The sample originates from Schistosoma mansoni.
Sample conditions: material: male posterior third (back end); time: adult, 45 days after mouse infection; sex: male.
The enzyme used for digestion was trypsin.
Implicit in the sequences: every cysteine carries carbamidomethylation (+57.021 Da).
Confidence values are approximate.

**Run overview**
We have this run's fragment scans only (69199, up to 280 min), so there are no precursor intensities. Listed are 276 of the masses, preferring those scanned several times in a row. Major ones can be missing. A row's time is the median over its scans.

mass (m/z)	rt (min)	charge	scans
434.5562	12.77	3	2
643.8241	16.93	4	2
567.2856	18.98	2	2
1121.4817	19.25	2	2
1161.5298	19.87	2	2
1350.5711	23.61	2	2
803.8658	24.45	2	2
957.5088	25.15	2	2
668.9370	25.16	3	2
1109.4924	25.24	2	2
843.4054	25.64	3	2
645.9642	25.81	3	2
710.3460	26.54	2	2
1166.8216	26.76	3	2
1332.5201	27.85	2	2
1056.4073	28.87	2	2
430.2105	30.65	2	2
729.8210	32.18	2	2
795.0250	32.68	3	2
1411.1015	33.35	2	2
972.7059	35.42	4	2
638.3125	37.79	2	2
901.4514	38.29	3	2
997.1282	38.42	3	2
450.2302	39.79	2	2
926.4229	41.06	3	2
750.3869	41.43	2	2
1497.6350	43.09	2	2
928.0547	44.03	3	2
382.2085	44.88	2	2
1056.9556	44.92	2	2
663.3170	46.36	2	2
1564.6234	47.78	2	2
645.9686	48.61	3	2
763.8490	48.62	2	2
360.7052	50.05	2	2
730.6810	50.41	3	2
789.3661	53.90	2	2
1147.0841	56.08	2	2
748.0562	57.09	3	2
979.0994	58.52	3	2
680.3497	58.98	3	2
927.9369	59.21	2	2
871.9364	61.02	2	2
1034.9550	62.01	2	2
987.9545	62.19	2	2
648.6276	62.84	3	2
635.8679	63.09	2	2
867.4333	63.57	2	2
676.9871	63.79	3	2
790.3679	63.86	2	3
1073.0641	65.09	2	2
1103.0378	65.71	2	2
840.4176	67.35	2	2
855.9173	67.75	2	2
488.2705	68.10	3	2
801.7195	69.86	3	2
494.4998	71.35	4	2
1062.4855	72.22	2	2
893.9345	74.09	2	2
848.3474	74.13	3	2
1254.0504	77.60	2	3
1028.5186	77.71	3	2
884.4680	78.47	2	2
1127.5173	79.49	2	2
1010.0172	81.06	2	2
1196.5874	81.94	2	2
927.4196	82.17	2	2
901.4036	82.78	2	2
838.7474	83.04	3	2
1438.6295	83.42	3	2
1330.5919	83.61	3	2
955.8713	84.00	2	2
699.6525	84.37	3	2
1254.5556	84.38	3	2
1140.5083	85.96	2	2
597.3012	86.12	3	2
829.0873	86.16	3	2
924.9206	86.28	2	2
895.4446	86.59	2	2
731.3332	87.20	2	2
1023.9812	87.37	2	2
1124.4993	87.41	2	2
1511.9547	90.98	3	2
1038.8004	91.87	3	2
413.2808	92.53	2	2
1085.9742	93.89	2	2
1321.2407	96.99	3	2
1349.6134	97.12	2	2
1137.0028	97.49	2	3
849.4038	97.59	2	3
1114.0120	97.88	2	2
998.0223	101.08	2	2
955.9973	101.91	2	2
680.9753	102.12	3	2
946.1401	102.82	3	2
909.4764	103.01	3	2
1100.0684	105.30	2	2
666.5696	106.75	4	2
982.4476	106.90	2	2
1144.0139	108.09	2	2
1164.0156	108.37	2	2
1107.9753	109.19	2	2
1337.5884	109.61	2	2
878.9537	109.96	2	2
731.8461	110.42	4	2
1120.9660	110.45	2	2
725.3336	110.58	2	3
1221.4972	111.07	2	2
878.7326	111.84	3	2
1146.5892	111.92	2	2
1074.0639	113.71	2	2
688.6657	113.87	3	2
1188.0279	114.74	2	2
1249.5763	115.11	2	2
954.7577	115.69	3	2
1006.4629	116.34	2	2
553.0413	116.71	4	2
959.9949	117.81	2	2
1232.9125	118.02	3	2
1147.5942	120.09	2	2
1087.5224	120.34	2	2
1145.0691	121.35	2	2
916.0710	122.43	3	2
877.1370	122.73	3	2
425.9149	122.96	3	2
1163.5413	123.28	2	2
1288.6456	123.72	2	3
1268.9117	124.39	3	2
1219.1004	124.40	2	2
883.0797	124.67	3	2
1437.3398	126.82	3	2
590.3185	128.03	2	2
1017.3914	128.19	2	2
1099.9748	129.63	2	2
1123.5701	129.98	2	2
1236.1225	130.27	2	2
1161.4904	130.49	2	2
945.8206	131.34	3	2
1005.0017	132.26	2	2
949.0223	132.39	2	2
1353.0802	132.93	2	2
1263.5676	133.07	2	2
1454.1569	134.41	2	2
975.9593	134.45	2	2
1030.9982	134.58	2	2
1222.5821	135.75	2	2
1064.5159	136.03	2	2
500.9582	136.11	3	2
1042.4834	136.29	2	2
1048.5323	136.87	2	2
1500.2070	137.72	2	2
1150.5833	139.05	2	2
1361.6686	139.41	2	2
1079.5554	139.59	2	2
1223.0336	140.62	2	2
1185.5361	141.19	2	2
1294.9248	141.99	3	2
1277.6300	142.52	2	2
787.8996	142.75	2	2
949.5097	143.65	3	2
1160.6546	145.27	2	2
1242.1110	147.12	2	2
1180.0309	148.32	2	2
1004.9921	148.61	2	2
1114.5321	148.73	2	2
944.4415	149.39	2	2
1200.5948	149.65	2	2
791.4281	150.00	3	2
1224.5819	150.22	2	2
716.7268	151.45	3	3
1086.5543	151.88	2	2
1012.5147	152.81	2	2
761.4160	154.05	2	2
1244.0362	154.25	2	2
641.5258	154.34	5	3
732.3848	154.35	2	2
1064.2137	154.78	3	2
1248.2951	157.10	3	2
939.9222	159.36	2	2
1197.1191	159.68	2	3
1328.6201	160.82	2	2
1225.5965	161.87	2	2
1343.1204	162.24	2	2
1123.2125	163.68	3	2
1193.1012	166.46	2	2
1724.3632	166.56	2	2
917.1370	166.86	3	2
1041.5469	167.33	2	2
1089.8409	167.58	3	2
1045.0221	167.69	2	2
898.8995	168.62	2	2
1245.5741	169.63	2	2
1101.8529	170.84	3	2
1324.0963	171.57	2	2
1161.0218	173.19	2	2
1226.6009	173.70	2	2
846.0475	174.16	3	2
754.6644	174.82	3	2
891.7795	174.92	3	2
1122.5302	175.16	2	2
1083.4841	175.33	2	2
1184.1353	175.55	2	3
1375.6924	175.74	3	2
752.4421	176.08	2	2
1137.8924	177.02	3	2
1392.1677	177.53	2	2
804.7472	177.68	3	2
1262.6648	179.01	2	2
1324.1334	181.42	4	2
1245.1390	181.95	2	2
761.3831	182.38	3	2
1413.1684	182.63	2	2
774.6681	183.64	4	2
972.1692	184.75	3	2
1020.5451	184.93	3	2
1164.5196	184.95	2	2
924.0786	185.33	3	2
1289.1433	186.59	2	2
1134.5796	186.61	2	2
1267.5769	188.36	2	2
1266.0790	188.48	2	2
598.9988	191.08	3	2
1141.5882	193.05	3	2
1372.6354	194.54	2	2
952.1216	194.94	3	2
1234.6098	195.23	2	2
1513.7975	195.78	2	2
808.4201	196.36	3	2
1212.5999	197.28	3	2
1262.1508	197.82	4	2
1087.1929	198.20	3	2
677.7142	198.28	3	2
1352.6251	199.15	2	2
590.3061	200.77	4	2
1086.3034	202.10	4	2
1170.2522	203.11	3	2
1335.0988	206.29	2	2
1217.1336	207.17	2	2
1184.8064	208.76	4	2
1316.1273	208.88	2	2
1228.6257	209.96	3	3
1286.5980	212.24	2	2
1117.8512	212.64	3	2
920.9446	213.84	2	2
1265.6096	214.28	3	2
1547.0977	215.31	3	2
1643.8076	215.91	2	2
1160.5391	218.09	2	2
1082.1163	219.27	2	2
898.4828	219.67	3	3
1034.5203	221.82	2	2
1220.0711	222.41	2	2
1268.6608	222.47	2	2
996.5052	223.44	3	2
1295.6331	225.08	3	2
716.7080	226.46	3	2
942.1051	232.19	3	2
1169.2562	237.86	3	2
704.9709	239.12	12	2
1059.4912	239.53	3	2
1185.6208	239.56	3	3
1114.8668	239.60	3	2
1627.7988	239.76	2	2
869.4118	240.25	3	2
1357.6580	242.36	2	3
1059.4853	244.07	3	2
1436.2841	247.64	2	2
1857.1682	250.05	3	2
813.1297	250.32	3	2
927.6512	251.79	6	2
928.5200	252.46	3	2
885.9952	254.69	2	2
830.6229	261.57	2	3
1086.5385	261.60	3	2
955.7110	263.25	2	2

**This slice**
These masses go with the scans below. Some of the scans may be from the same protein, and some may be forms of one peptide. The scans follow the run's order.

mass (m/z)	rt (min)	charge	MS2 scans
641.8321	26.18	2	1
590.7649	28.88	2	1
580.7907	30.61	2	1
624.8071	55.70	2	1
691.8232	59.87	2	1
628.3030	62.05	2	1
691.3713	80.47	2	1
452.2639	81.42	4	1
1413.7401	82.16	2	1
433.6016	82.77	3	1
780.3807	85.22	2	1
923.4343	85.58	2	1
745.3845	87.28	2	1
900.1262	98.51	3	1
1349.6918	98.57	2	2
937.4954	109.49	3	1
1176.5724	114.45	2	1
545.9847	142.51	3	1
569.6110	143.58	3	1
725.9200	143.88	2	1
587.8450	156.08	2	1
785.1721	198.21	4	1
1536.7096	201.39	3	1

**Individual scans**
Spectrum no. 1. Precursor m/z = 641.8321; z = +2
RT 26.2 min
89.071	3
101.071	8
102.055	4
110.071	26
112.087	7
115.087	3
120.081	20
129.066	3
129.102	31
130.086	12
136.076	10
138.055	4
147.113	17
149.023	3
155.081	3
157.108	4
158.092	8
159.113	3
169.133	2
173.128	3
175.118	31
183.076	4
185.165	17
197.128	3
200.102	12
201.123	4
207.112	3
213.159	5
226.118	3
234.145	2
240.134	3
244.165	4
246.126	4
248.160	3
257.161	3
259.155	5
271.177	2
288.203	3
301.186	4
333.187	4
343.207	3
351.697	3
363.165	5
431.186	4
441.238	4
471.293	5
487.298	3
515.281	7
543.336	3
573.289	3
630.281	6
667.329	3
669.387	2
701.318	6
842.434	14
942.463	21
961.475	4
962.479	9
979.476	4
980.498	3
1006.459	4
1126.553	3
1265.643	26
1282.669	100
Marked peaks:
101.07: imm(Q)
102.06: imm(E)
110.07: imm(H)
112.09: imm(R-NH3)
120.08: imm(F)
157.11: y1-H2O
158.09: y1-NH3
175.12: y1
271.18: y2-NH3
288.20: y2
441.24: b3
487.30: y4
667.33: b5
842.43: y7
961.48: y8-H2O
1126.55: y9
1282.67: p
Putative peptide: RFHPEEAQLR
Certainty: 0.90

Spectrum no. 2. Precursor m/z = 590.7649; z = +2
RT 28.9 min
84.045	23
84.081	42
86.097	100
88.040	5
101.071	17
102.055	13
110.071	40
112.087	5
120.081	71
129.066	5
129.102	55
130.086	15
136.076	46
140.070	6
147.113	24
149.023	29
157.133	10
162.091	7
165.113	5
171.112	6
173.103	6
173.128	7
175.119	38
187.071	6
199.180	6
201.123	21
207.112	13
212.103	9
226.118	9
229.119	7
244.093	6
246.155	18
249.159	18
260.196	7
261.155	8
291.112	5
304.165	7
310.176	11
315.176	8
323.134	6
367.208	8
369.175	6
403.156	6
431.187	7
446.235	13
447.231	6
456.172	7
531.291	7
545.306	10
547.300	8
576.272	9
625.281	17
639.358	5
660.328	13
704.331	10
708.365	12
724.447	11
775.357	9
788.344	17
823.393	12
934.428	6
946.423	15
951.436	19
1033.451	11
Marked peaks:
84.05: imm(E-H2O)
86.10: imm(L/I)
88.04: imm(D)
102.06: imm(E)
112.09: imm(R-NH3)
120.08: imm(F)
175.12: y1
207.11: a2
531.29: y4
660.33: y5
775.36: y6
946.42: y8
1033.45: y9
Putative peptide: FSGNDEENIR
Certainty: 0.99
Probably mixed in: QTQDYVAEAR, charge 2, m/z 590.78; its peaks: y2 246.16, y4 446.24, y5 545.31, y6 708.37, y7 823.39

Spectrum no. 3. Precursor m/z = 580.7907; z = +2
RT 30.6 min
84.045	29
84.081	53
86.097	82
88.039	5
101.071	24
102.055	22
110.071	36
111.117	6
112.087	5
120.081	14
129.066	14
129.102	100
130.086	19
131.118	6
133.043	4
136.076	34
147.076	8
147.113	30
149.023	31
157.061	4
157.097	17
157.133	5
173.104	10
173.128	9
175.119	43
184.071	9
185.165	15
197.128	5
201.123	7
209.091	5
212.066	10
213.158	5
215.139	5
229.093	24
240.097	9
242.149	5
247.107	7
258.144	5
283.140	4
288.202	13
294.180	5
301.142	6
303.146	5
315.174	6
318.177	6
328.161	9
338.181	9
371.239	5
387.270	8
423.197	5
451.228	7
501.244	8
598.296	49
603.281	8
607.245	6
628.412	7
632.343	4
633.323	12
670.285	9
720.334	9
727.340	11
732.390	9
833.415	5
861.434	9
Marked peaks:
84.05: imm(E-H2O)
84.08: imm(K-NH3)
86.10: imm(L/I)
102.06: imm(E)
129.10: y1-H2O
130.09: y1-NH3
133.04: imm(C(cam))
147.11: y1
212.07: b2-NH3
229.09: b2
318.18: y3
328.16: b3
607.25: y5
720.33: y6
833.42: y7
Putative peptide: NNVILCEGNK
Certainty: 0.99

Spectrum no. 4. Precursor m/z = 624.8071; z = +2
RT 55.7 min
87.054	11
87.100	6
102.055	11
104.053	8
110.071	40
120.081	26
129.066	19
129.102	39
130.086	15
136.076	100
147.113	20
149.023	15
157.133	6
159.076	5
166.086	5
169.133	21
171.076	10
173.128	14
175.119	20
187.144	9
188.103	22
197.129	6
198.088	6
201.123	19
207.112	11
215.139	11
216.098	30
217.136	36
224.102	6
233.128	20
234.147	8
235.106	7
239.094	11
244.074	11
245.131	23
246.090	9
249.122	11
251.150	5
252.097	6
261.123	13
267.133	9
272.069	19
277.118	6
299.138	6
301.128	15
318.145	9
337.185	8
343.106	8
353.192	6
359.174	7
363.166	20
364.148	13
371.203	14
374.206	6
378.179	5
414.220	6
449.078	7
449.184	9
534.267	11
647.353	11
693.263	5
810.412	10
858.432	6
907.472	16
Marked peaks:
110.07: imm(H)
129.10: y1-H2O
130.09: y1-NH3
136.08: imm(Y)
147.11: y1
371.20: y6 2+
378.18: y3
Putative peptide: DGYTALHIACK
Certainty: 0.60
Runners-up: SDRLTVADEDK, probability 0.05; something else, probability 0.35
Another sequence also explains some of the peaks.

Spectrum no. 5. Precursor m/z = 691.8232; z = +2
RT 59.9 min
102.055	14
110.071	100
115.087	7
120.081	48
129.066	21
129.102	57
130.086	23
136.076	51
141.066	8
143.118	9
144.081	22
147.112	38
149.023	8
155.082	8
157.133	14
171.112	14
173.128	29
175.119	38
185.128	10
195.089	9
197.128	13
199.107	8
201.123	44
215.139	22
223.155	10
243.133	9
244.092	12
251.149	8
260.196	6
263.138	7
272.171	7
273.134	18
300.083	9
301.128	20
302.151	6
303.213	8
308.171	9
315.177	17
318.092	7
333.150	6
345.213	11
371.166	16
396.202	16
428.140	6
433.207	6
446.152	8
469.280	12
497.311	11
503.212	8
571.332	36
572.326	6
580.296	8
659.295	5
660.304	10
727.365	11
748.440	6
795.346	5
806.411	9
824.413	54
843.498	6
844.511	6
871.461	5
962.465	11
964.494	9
Marked peaks:
120.08: imm(F)
129.07: b2
129.10: y1-H2O
130.09: y1-NH3
147.11: y1
244.09: b3
300.08: internal DSD-H2O
302.15: internal PFG
318.09: internal DSD
428.14: b5-H2O
446.15: b5
580.30: y6
727.37: y7
824.41: y8
Putative peptide: GADSDIPFGSTTSK
Certainty: 0.99

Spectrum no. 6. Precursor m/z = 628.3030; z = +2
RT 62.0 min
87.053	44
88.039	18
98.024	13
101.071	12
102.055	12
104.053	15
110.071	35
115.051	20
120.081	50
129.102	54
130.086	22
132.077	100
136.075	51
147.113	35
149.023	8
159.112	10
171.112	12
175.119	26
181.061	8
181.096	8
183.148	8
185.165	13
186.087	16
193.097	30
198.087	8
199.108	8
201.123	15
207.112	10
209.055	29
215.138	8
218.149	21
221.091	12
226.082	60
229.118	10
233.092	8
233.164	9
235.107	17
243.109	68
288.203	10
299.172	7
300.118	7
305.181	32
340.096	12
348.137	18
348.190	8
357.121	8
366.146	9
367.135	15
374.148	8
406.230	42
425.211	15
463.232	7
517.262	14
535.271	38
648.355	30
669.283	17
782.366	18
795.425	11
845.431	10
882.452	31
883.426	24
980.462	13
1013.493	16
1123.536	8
Marked peaks:
101.07: imm(Q)
102.06: imm(E)
104.05: imm(M)
120.08: imm(F)
129.10: y1-H2O
130.09: y1-NH3
147.11: y1
201.12: y2-NH3
218.15: y2
226.08: b2-NH3
243.11: b2
305.18: y3
348.14: internal MSF-H2O
348.19: internal SFI
357.12: b3-NH3
366.15: internal MSF
374.15: b3
406.23: y4
517.26: y5-H2O
535.27: y5
648.36: y6
795.43: y7
882.45: y8
1013.49: y9
1123.54: y10-H2O
Putative peptide: NQMSFIETSAK
Certainty: 0.99

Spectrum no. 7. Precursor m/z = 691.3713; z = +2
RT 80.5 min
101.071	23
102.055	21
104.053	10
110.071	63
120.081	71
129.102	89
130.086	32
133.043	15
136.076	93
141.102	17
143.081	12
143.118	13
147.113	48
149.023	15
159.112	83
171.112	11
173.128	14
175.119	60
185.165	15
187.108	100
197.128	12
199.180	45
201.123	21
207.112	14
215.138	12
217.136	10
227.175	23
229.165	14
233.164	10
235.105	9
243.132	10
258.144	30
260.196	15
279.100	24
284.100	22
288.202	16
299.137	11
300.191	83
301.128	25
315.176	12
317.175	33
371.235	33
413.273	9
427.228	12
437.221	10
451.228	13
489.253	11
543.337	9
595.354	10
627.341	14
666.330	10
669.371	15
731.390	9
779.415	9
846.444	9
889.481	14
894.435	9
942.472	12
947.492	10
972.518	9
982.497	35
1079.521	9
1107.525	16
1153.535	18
Marked peaks:
129.10: y1-H2O
130.09: y1-NH3
136.08: imm(Y)
147.11: y1
159.11: a2
187.11: b2
258.14: b3
260.20: y2
Putative peptide: SVAASGTNVTAYLK
Certainty: 0.90

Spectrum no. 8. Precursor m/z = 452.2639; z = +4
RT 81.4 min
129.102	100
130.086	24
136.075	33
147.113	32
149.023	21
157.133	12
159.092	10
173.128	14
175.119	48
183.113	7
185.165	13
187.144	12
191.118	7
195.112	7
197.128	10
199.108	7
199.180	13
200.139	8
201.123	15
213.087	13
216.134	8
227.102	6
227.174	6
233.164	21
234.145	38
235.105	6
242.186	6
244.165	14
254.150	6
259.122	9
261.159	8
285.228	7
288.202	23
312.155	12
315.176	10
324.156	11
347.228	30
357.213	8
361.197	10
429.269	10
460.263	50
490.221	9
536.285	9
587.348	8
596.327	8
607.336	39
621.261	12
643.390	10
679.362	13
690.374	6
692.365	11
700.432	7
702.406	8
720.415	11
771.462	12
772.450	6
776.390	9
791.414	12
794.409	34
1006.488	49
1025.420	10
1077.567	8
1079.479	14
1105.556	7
Marked peaks:
129.10: y1-H2O
130.09: y1-NH3
147.11: y1
216.13: y2-H2O
234.15: y2
242.19: b2
347.23: y3
771.46: y7
Putative peptide: LKPPELNKDPDVILSK
Certainty: 0.90

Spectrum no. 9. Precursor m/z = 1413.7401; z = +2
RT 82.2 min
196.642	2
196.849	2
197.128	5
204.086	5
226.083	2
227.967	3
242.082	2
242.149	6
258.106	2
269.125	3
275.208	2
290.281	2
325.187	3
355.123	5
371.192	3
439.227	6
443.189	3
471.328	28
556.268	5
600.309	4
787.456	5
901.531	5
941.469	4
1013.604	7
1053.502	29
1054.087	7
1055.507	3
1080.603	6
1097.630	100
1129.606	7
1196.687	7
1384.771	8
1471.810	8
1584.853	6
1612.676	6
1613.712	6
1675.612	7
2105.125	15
Marked peaks:
197.13: internal PV
242.15: b2
258.11: internal QE
275.21: y2
325.19: internal PVQ
371.19: b3
439.23: internal PVQN
443.19: internal QENA
471.33: y4
556.27: b5
1080.60: y10-NH3
1097.63: y10
1196.69: y11
1384.77: y13
1471.81: y14
Putative peptide: IQENATPVQNM(+15.99)LSSTVPVNSTQPVKK
Certainty: 0.90

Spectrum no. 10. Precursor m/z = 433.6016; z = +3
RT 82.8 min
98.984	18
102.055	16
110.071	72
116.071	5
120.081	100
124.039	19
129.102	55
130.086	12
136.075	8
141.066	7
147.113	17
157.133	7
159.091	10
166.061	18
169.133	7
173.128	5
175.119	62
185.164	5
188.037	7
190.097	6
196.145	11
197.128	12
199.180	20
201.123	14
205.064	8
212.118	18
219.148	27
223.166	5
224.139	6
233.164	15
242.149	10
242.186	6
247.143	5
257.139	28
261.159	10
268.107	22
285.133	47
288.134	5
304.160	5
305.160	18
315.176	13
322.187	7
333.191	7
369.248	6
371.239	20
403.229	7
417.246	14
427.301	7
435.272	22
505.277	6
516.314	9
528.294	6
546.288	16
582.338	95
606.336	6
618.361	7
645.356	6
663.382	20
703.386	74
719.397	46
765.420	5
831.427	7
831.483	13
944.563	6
Marked peaks:
120.08: imm(F)
175.12: y1
199.18: a2
606.34: y5
703.39: y6
831.48: y7
944.56: y8
Putative peptide: ILQLKPFQGVR
Certainty: 0.99

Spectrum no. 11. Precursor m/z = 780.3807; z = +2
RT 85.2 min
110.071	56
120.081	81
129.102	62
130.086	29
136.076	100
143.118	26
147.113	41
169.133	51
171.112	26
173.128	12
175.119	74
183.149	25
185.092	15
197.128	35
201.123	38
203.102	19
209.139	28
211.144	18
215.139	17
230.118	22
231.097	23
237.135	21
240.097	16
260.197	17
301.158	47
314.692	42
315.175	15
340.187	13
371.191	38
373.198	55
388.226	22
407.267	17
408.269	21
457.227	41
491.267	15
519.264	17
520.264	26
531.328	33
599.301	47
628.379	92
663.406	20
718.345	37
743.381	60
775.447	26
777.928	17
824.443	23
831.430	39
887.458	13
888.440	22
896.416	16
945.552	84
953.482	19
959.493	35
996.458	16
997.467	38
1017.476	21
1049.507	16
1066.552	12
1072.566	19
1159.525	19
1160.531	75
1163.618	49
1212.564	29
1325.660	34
Marked peaks:
110.07: imm(H)
120.08: imm(F)
175.12: y1
203.10: a2
231.10: b2
718.35: y6
831.43: y7
959.49: y8
1072.57: y9
Putative peptide: TEEQLQLGMHAFR
Certainty: 0.90

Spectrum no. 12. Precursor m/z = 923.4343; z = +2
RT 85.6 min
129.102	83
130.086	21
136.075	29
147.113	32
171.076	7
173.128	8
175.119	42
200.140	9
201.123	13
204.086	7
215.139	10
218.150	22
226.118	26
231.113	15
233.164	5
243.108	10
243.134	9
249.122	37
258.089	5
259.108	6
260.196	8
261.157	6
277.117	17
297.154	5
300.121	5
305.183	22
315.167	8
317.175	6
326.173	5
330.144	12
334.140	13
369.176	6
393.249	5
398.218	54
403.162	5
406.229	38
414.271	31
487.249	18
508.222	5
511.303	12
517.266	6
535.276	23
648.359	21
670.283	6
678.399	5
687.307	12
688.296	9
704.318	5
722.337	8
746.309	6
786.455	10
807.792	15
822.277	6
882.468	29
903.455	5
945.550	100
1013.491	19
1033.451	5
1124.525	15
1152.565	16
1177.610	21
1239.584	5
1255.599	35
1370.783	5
Relative to scan 6, the neutral mass is about 590.26 Da heavier. Recurring here: that scan's y1, y2, y3, y4, y5, y6, y8 and y9.
Marked peaks:
129.10: y1-H2O
130.09: y1-NH3
147.11: y1
200.14: y2-H2O
201.12: y2-NH3
218.15: y2
249.12: a2
259.11: b2-H2O
277.12: b2
305.18: y3
315.17: internal ADK
330.14: b3-H2O
334.14: internal FAD
406.23: y4
517.27: y5-H2O
535.28: y5
648.36: y6
687.31: b6-H2O
688.30: b6-NH3
882.47: y8
1013.49: y9
1033.45: b9-H2O
1124.53: y10-NH3
1255.60: y11
Putative peptide: EFADKNQMSFIETSAK
Certainty: 0.99

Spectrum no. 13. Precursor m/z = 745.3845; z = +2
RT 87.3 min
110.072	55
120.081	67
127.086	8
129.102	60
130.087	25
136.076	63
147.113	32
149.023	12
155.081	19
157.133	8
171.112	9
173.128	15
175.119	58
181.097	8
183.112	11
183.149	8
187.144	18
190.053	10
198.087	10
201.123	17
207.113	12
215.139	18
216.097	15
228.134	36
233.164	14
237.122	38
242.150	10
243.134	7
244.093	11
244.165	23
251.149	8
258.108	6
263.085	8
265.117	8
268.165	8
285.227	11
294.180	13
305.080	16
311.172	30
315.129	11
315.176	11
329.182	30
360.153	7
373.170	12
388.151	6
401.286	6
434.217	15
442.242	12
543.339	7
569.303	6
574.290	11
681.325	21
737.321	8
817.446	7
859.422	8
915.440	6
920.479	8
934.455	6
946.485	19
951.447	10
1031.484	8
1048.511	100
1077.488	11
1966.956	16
Marked peaks:
175.12: y1
228.13: b2
311.17: b3-H2O
329.18: b3
434.22: y3
737.32: y6
951.45: y8
1031.48: y9-NH3
1048.51: y9
Putative peptide: INTLPTITSDCVR
Certainty: 0.99

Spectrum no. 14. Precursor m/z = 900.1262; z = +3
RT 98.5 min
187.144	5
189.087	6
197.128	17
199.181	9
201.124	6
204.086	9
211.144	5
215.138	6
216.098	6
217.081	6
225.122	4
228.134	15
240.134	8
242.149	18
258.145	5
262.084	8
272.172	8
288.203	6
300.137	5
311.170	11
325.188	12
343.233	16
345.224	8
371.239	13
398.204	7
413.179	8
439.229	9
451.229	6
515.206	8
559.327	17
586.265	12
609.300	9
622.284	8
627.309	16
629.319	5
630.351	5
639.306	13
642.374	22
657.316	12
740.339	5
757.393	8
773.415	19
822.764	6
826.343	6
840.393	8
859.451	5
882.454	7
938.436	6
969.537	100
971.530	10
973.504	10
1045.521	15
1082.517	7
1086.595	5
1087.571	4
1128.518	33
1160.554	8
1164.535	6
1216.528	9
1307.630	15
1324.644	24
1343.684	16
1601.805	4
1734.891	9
Marked peaks:
225.12: b2-NH3
242.15: b2
311.17: internal PVN
325.19: internal PVQ
343.23: y3
398.20: internal PVNS
439.23: internal PVQN
586.27: internal PVQNM(+15.99)
627.31: internal PVNSTQ
639.31: b6-H2O
657.32: b6
773.42: y7
859.45: y16 2+
969.54: y9
Putative peptide: IQENATPVQNM(+15.99)LSSTVPVNSTQPVK
Certainty: 0.90

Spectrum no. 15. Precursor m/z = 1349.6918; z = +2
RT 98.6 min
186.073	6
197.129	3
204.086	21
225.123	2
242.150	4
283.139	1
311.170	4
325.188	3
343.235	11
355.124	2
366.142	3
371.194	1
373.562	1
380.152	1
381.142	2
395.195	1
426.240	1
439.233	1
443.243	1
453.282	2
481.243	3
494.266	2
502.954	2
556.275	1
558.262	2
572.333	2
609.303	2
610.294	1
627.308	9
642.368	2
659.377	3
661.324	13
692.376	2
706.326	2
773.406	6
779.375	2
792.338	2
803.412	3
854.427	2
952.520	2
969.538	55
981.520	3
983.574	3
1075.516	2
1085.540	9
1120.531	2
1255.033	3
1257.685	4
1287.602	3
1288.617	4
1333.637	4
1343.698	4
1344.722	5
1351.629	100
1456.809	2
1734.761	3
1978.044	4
The same neutral mass as scan 14, in a different charge state and at about the same time. Shared peaks include that scan's b2, y3, y7 and y9.
Marked peaks:
225.12: b2-NH3
242.15: b2
311.17: internal PVN
325.19: internal PVQ
343.24: y3
371.19: b3
426.24: internal TPVQ
439.23: internal PVQN
453.28: y4-H2O
556.28: b5
572.33: y5
627.31: internal PVNSTQ
659.38: y6
773.41: y7
952.52: y9-NH3
969.54: y9
981.52: b9
1343.70: y13
1456.81: y14
Putative peptide: IQENATPVQNM(+15.99)LSSTVPVNSTQPVK
Certainty: 0.90

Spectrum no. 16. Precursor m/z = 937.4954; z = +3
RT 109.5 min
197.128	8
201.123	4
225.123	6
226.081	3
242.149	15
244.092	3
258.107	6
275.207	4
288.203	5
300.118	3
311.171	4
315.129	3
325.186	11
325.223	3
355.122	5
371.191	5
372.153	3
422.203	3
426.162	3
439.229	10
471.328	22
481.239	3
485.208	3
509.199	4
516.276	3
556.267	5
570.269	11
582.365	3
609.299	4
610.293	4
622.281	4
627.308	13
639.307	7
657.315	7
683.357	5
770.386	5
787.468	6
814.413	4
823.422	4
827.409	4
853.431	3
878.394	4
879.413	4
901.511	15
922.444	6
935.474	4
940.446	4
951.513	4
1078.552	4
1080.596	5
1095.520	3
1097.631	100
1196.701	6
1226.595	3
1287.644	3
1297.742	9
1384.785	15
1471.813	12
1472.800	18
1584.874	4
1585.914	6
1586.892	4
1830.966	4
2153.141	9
Compared with scan 9, this peptide measures about 16.00 Da lighter. Recurring here: that scan's b3, b5, y2, y4, y10, y11, y13 and y14.
Marked peaks:
197.13: internal PV
201.12: internal LS
225.12: b2-NH3
226.08: internal EN-H2O
242.15: b2
244.09: internal EN
258.11: internal QE
275.21: y2
311.17: internal PVN
315.13: internal ENA
325.19: internal PVQ
325.22: internal PVK
371.19: b3
372.15: internal QEN
439.23: internal PVQN
471.33: y4
556.27: b5
570.27: internal PVQNM
582.37: y5-NH3
627.31: internal PVNSTQ
639.31: b6-H2O
657.32: b6
683.36: internal PVQNML
787.47: y7
853.43: b8
901.51: y8
1080.60: y10-NH3
1097.63: y10
1196.70: y11
1226.60: b11
1297.74: y12
1384.79: y13
1471.81: y14
1584.87: y15
Putative peptide: IQENATPVQNMLSSTVPVNSTQPVKK
Certainty: 0.99

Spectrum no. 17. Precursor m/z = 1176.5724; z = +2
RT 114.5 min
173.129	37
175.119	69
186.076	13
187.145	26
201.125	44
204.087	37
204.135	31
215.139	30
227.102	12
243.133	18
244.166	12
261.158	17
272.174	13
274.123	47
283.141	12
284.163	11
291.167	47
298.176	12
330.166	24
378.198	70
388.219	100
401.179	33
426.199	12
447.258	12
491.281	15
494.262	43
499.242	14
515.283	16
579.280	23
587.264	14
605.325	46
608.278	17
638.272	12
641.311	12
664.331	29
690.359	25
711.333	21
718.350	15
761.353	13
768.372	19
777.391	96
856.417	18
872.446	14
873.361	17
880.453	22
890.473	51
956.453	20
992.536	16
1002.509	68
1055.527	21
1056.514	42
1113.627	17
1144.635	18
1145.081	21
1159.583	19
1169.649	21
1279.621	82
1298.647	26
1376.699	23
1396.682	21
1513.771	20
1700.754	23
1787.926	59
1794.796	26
Marked peaks:
173.13: a2
201.13: b2
204.14: y2
291.17: y3
330.17: b3
378.20: y4
491.28: y5
605.33: y6
1055.53: b9
1279.62: b11-H2O
1396.68: b12
Putative peptide: SLELAEQHFQNVTSYNLSSGK
Certainty: 0.90

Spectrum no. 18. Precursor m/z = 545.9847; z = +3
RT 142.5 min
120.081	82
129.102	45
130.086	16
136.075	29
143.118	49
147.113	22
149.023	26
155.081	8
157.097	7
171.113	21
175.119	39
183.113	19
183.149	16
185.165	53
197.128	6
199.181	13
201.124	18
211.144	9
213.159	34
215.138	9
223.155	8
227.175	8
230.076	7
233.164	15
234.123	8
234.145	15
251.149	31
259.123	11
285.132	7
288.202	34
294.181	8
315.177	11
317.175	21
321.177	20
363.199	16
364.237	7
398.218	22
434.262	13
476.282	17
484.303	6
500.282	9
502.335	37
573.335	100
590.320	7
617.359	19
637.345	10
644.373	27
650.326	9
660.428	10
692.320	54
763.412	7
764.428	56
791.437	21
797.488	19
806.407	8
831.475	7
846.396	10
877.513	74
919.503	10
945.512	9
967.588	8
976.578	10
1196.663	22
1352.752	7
Marked peaks:
129.10: y1-H2O
130.09: y1-NH3
143.12: a2
147.11: y1
171.11: b2
234.15: y2
321.18: y3
434.26: y4
484.30: y9 2+
590.32: y11-NH3 2+
660.43: y6
797.49: y7
967.59: y9
1196.66: y11
1352.75: y13
Putative peptide: GLIGVNDGLHLILSSK
Certainty: 0.99
Probably mixed in: IVIFDTLIR, charge 2, m/z 545.34; its peaks: y1 175.12, b2 213.16, y2 288.20, y4 502.34, y5 617.36, y6 764.43, y7 877.51, y8 976.58

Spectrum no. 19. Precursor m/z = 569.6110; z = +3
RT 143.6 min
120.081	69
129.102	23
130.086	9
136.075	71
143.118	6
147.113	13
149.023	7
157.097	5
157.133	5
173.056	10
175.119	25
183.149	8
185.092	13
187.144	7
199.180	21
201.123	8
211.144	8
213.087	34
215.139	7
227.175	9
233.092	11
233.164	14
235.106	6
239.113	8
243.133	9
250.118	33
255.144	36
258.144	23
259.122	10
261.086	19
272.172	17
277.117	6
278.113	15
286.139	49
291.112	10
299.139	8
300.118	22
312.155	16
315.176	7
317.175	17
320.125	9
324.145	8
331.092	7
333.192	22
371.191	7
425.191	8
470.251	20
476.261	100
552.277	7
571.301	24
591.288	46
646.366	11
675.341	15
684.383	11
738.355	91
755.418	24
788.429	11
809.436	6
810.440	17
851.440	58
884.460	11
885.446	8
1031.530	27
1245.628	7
Marked peaks:
120.08: imm(F)
129.10: y1-H2O
130.09: y1-NH3
136.08: imm(Y)
147.11: y1
250.12: a2
261.09: b2-NH3
278.11: b2
300.12: internal SPD
312.16: internal PDV
333.19: y2
425.19: internal THW
470.25: y3
571.30: y4
684.38: y5
755.42: y6
884.46: y7
1031.53: y8
1245.63: y10
Putative peptide: NYSPDVFEAITHWK
Certainty: 0.99

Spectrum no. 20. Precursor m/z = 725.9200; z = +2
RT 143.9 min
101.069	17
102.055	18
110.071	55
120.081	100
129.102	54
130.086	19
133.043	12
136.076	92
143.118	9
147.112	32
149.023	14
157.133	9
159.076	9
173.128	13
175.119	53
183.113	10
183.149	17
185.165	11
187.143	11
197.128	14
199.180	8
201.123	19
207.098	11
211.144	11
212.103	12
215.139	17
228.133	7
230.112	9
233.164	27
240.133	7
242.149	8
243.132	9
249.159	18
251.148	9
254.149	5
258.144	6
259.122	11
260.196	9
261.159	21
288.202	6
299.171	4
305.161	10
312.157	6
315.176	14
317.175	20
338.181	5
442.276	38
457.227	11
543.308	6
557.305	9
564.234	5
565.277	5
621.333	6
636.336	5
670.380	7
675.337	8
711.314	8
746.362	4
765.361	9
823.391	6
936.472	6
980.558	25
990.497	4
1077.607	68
Marked peaks:
120.08: imm(F)
175.12: y1
233.16: a2
261.16: b2
288.20: y2
442.28: y4
557.31: y5
636.34: internal PPNVIN(+0.98)
670.38: y6
980.56: y9
1077.61: y10
Putative peptide: IFIPPNVIN(+0.98)GPLR
Certainty: 0.99

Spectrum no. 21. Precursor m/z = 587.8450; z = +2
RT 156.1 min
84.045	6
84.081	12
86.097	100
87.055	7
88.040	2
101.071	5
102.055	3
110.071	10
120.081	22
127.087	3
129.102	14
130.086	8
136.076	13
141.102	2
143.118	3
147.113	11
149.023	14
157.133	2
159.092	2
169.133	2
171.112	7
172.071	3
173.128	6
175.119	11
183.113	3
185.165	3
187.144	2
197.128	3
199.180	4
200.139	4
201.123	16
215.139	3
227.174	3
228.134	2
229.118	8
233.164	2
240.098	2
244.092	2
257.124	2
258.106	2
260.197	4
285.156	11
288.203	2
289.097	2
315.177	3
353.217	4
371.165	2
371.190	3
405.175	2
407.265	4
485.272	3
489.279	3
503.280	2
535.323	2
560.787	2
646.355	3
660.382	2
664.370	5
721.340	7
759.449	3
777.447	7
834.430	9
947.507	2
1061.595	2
Marked peaks:
84.05: imm(E-H2O)
84.08: imm(K-NH3)
86.10: imm(L/I)
87.06: imm(N)
101.07: imm(Q)
102.06: imm(E)
120.08: imm(F)
129.10: y1-H2O
130.09: y1-NH3
143.12: a2
147.11: y1
171.11: b2
172.07: internal GN
199.18: internal LL-CO
200.14: internal NL-CO
227.17: internal LL
228.13: internal NL
240.10: internal EQ-H2O
258.11: internal EQ
260.20: y2
285.16: b3
371.19: internal LEQ
405.18: internal EQF
407.27: y3
535.32: y4
646.36: y5-H2O
664.37: y5
777.45: y6
1061.60: y9
Putative peptide: IGNLLEQFLK
Certainty: 0.99

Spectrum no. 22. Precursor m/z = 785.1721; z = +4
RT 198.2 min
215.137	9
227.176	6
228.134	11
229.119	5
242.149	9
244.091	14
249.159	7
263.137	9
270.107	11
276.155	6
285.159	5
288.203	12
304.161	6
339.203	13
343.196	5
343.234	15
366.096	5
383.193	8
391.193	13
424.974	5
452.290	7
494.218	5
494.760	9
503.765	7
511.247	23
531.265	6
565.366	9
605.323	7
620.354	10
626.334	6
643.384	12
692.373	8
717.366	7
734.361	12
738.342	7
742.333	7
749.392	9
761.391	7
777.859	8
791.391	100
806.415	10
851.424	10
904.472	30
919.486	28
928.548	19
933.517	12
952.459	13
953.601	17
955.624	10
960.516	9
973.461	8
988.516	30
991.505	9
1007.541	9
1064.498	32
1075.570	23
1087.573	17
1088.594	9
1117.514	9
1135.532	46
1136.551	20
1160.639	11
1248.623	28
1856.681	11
Marked peaks: none made
Putative peptide: unknown

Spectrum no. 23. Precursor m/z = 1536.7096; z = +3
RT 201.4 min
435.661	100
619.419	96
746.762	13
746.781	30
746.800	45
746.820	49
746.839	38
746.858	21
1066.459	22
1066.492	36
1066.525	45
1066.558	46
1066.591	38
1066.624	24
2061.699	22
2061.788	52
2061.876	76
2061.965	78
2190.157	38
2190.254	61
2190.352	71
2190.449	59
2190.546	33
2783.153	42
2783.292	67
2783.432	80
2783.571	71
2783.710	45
Marked peaks: none made
Putative peptide: no confident match

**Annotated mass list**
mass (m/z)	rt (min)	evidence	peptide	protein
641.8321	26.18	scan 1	RFHPEEAQLR	ANK_REP_REGION domain-containing protein (A0A5K4F8D2)
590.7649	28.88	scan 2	FSGNDEENIR	Ge1_WD40 domain-containing protein (A0A3Q0KLN6)
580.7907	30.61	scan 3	NNVILCEGNK	2'-phosphotransferase (A0A5K4ECQ7)
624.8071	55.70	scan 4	DGYTALHIACK (uncertain)	ANK_REP_REGION domain-containing protein (A0A5K4F8D2), if the peptide is right
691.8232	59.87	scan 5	GADSDIPFGSTTSK	ANK_REP_REGION domain-containing protein (A0A5K4F8D2)
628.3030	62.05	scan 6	NQMSFIETSAK	Putative rab15, 13, 10, 1, 35, 5, and (A0A3Q0KV72)
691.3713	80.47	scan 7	SVAASGTNVTAYLK	t-SNARE coiled-coil homology domain-containing protein (A0A5K4F088)
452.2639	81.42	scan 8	LKPPELNKDPDVILSK	2'-phosphotransferase (A0A5K4ECQ7)
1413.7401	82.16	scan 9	IQENATPVQNM(+15.99)LSSTVPVNSTQPVKK	Putative rab15, 13, 10, 1, 35, 5, and (A0A3Q0KV72)
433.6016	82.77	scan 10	ILQLKPFQGVR	2'-phosphotransferase (A0A5K4ECQ7)
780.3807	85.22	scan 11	TEEQLQLGMHAFR	ANK_REP_REGION domain-containing protein (A0A5K4F8D2)
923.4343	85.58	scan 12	EFADKNQMSFIETSAK	Putative rab15, 13, 10, 1, 35, 5, and (A0A3Q0KV72)
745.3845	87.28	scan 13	INTLPTITSDCVR	Ge1_WD40 domain-containing protein (A0A3Q0KLN6)
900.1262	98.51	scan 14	IQENATPVQNM(+15.99)LSSTVPVNSTQPVK	Putative rab15, 13, 10, 1, 35, 5, and (A0A3Q0KV72)
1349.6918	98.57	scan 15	IQENATPVQNM(+15.99)LSSTVPVNSTQPVK	Putative rab15, 13, 10, 1, 35, 5, and (A0A3Q0KV72)
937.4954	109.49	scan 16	IQENATPVQNMLSSTVPVNSTQPVKK	Putative rab15, 13, 10, 1, 35, 5, and (A0A3Q0KV72)
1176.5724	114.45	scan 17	SLELAEQHFQNVTSYNLSSGK	Farnesyl pyrophosphate synthase (G4VEL6)
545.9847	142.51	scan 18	GLIGVNDGLHLILSSK	Farnesyl pyrophosphate synthase (G4VEL6)
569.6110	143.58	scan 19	NYSPDVFEAITHWK	Farnesyl pyrophosphate synthase (G4VEL6)
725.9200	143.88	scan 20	IFIPPNVIN(+0.98)GPLR	ANK_REP_REGION domain-containing protein (A0A5K4F8D2)
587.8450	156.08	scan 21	IGNLLEQFLK	2'-phosphotransferase (A0A5K4ECQ7)
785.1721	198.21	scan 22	unassigned	-
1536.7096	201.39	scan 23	unassigned	-

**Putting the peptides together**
- Scans 1, 5, 11 and 20: 4 peptides of ANK_REP_REGION domain-containing protein (A0A5K4F8D2). These scans cover residues 1007-1019, 1325-1334, 1384-1396 and 1938-1951 of its 2032 residues. Scan 4 may belong here too.
- Scans 2 and 13: 2 peptides of Ge1_WD40 domain-containing protein (A0A3Q0KLN6). These scans cover residues 9-18 and 1100-1112 of its 1542 residues.
- Scans 3, 8, 10 and 21: 4 peptides of 2'-phosphotransferase (A0A5K4ECQ7). These scans cover residues 67-76, 135-150, 178-188 and 312-321 of its 346 residues.
- Scans 6, 9, 12, 14, 15 and 16: 4 peptides of Putative rab15, 13, 10, 1, 35, 5, and (A0A3Q0KV72). These scans cover residues 138-153 and 169-194 of its 199 residues.
- Scans 17, 18 and 19: 3 peptides of Farnesyl pyrophosphate synthase (G4VEL6). These scans cover residues 35-55, 126-141 and 215-228 of its 386 residues.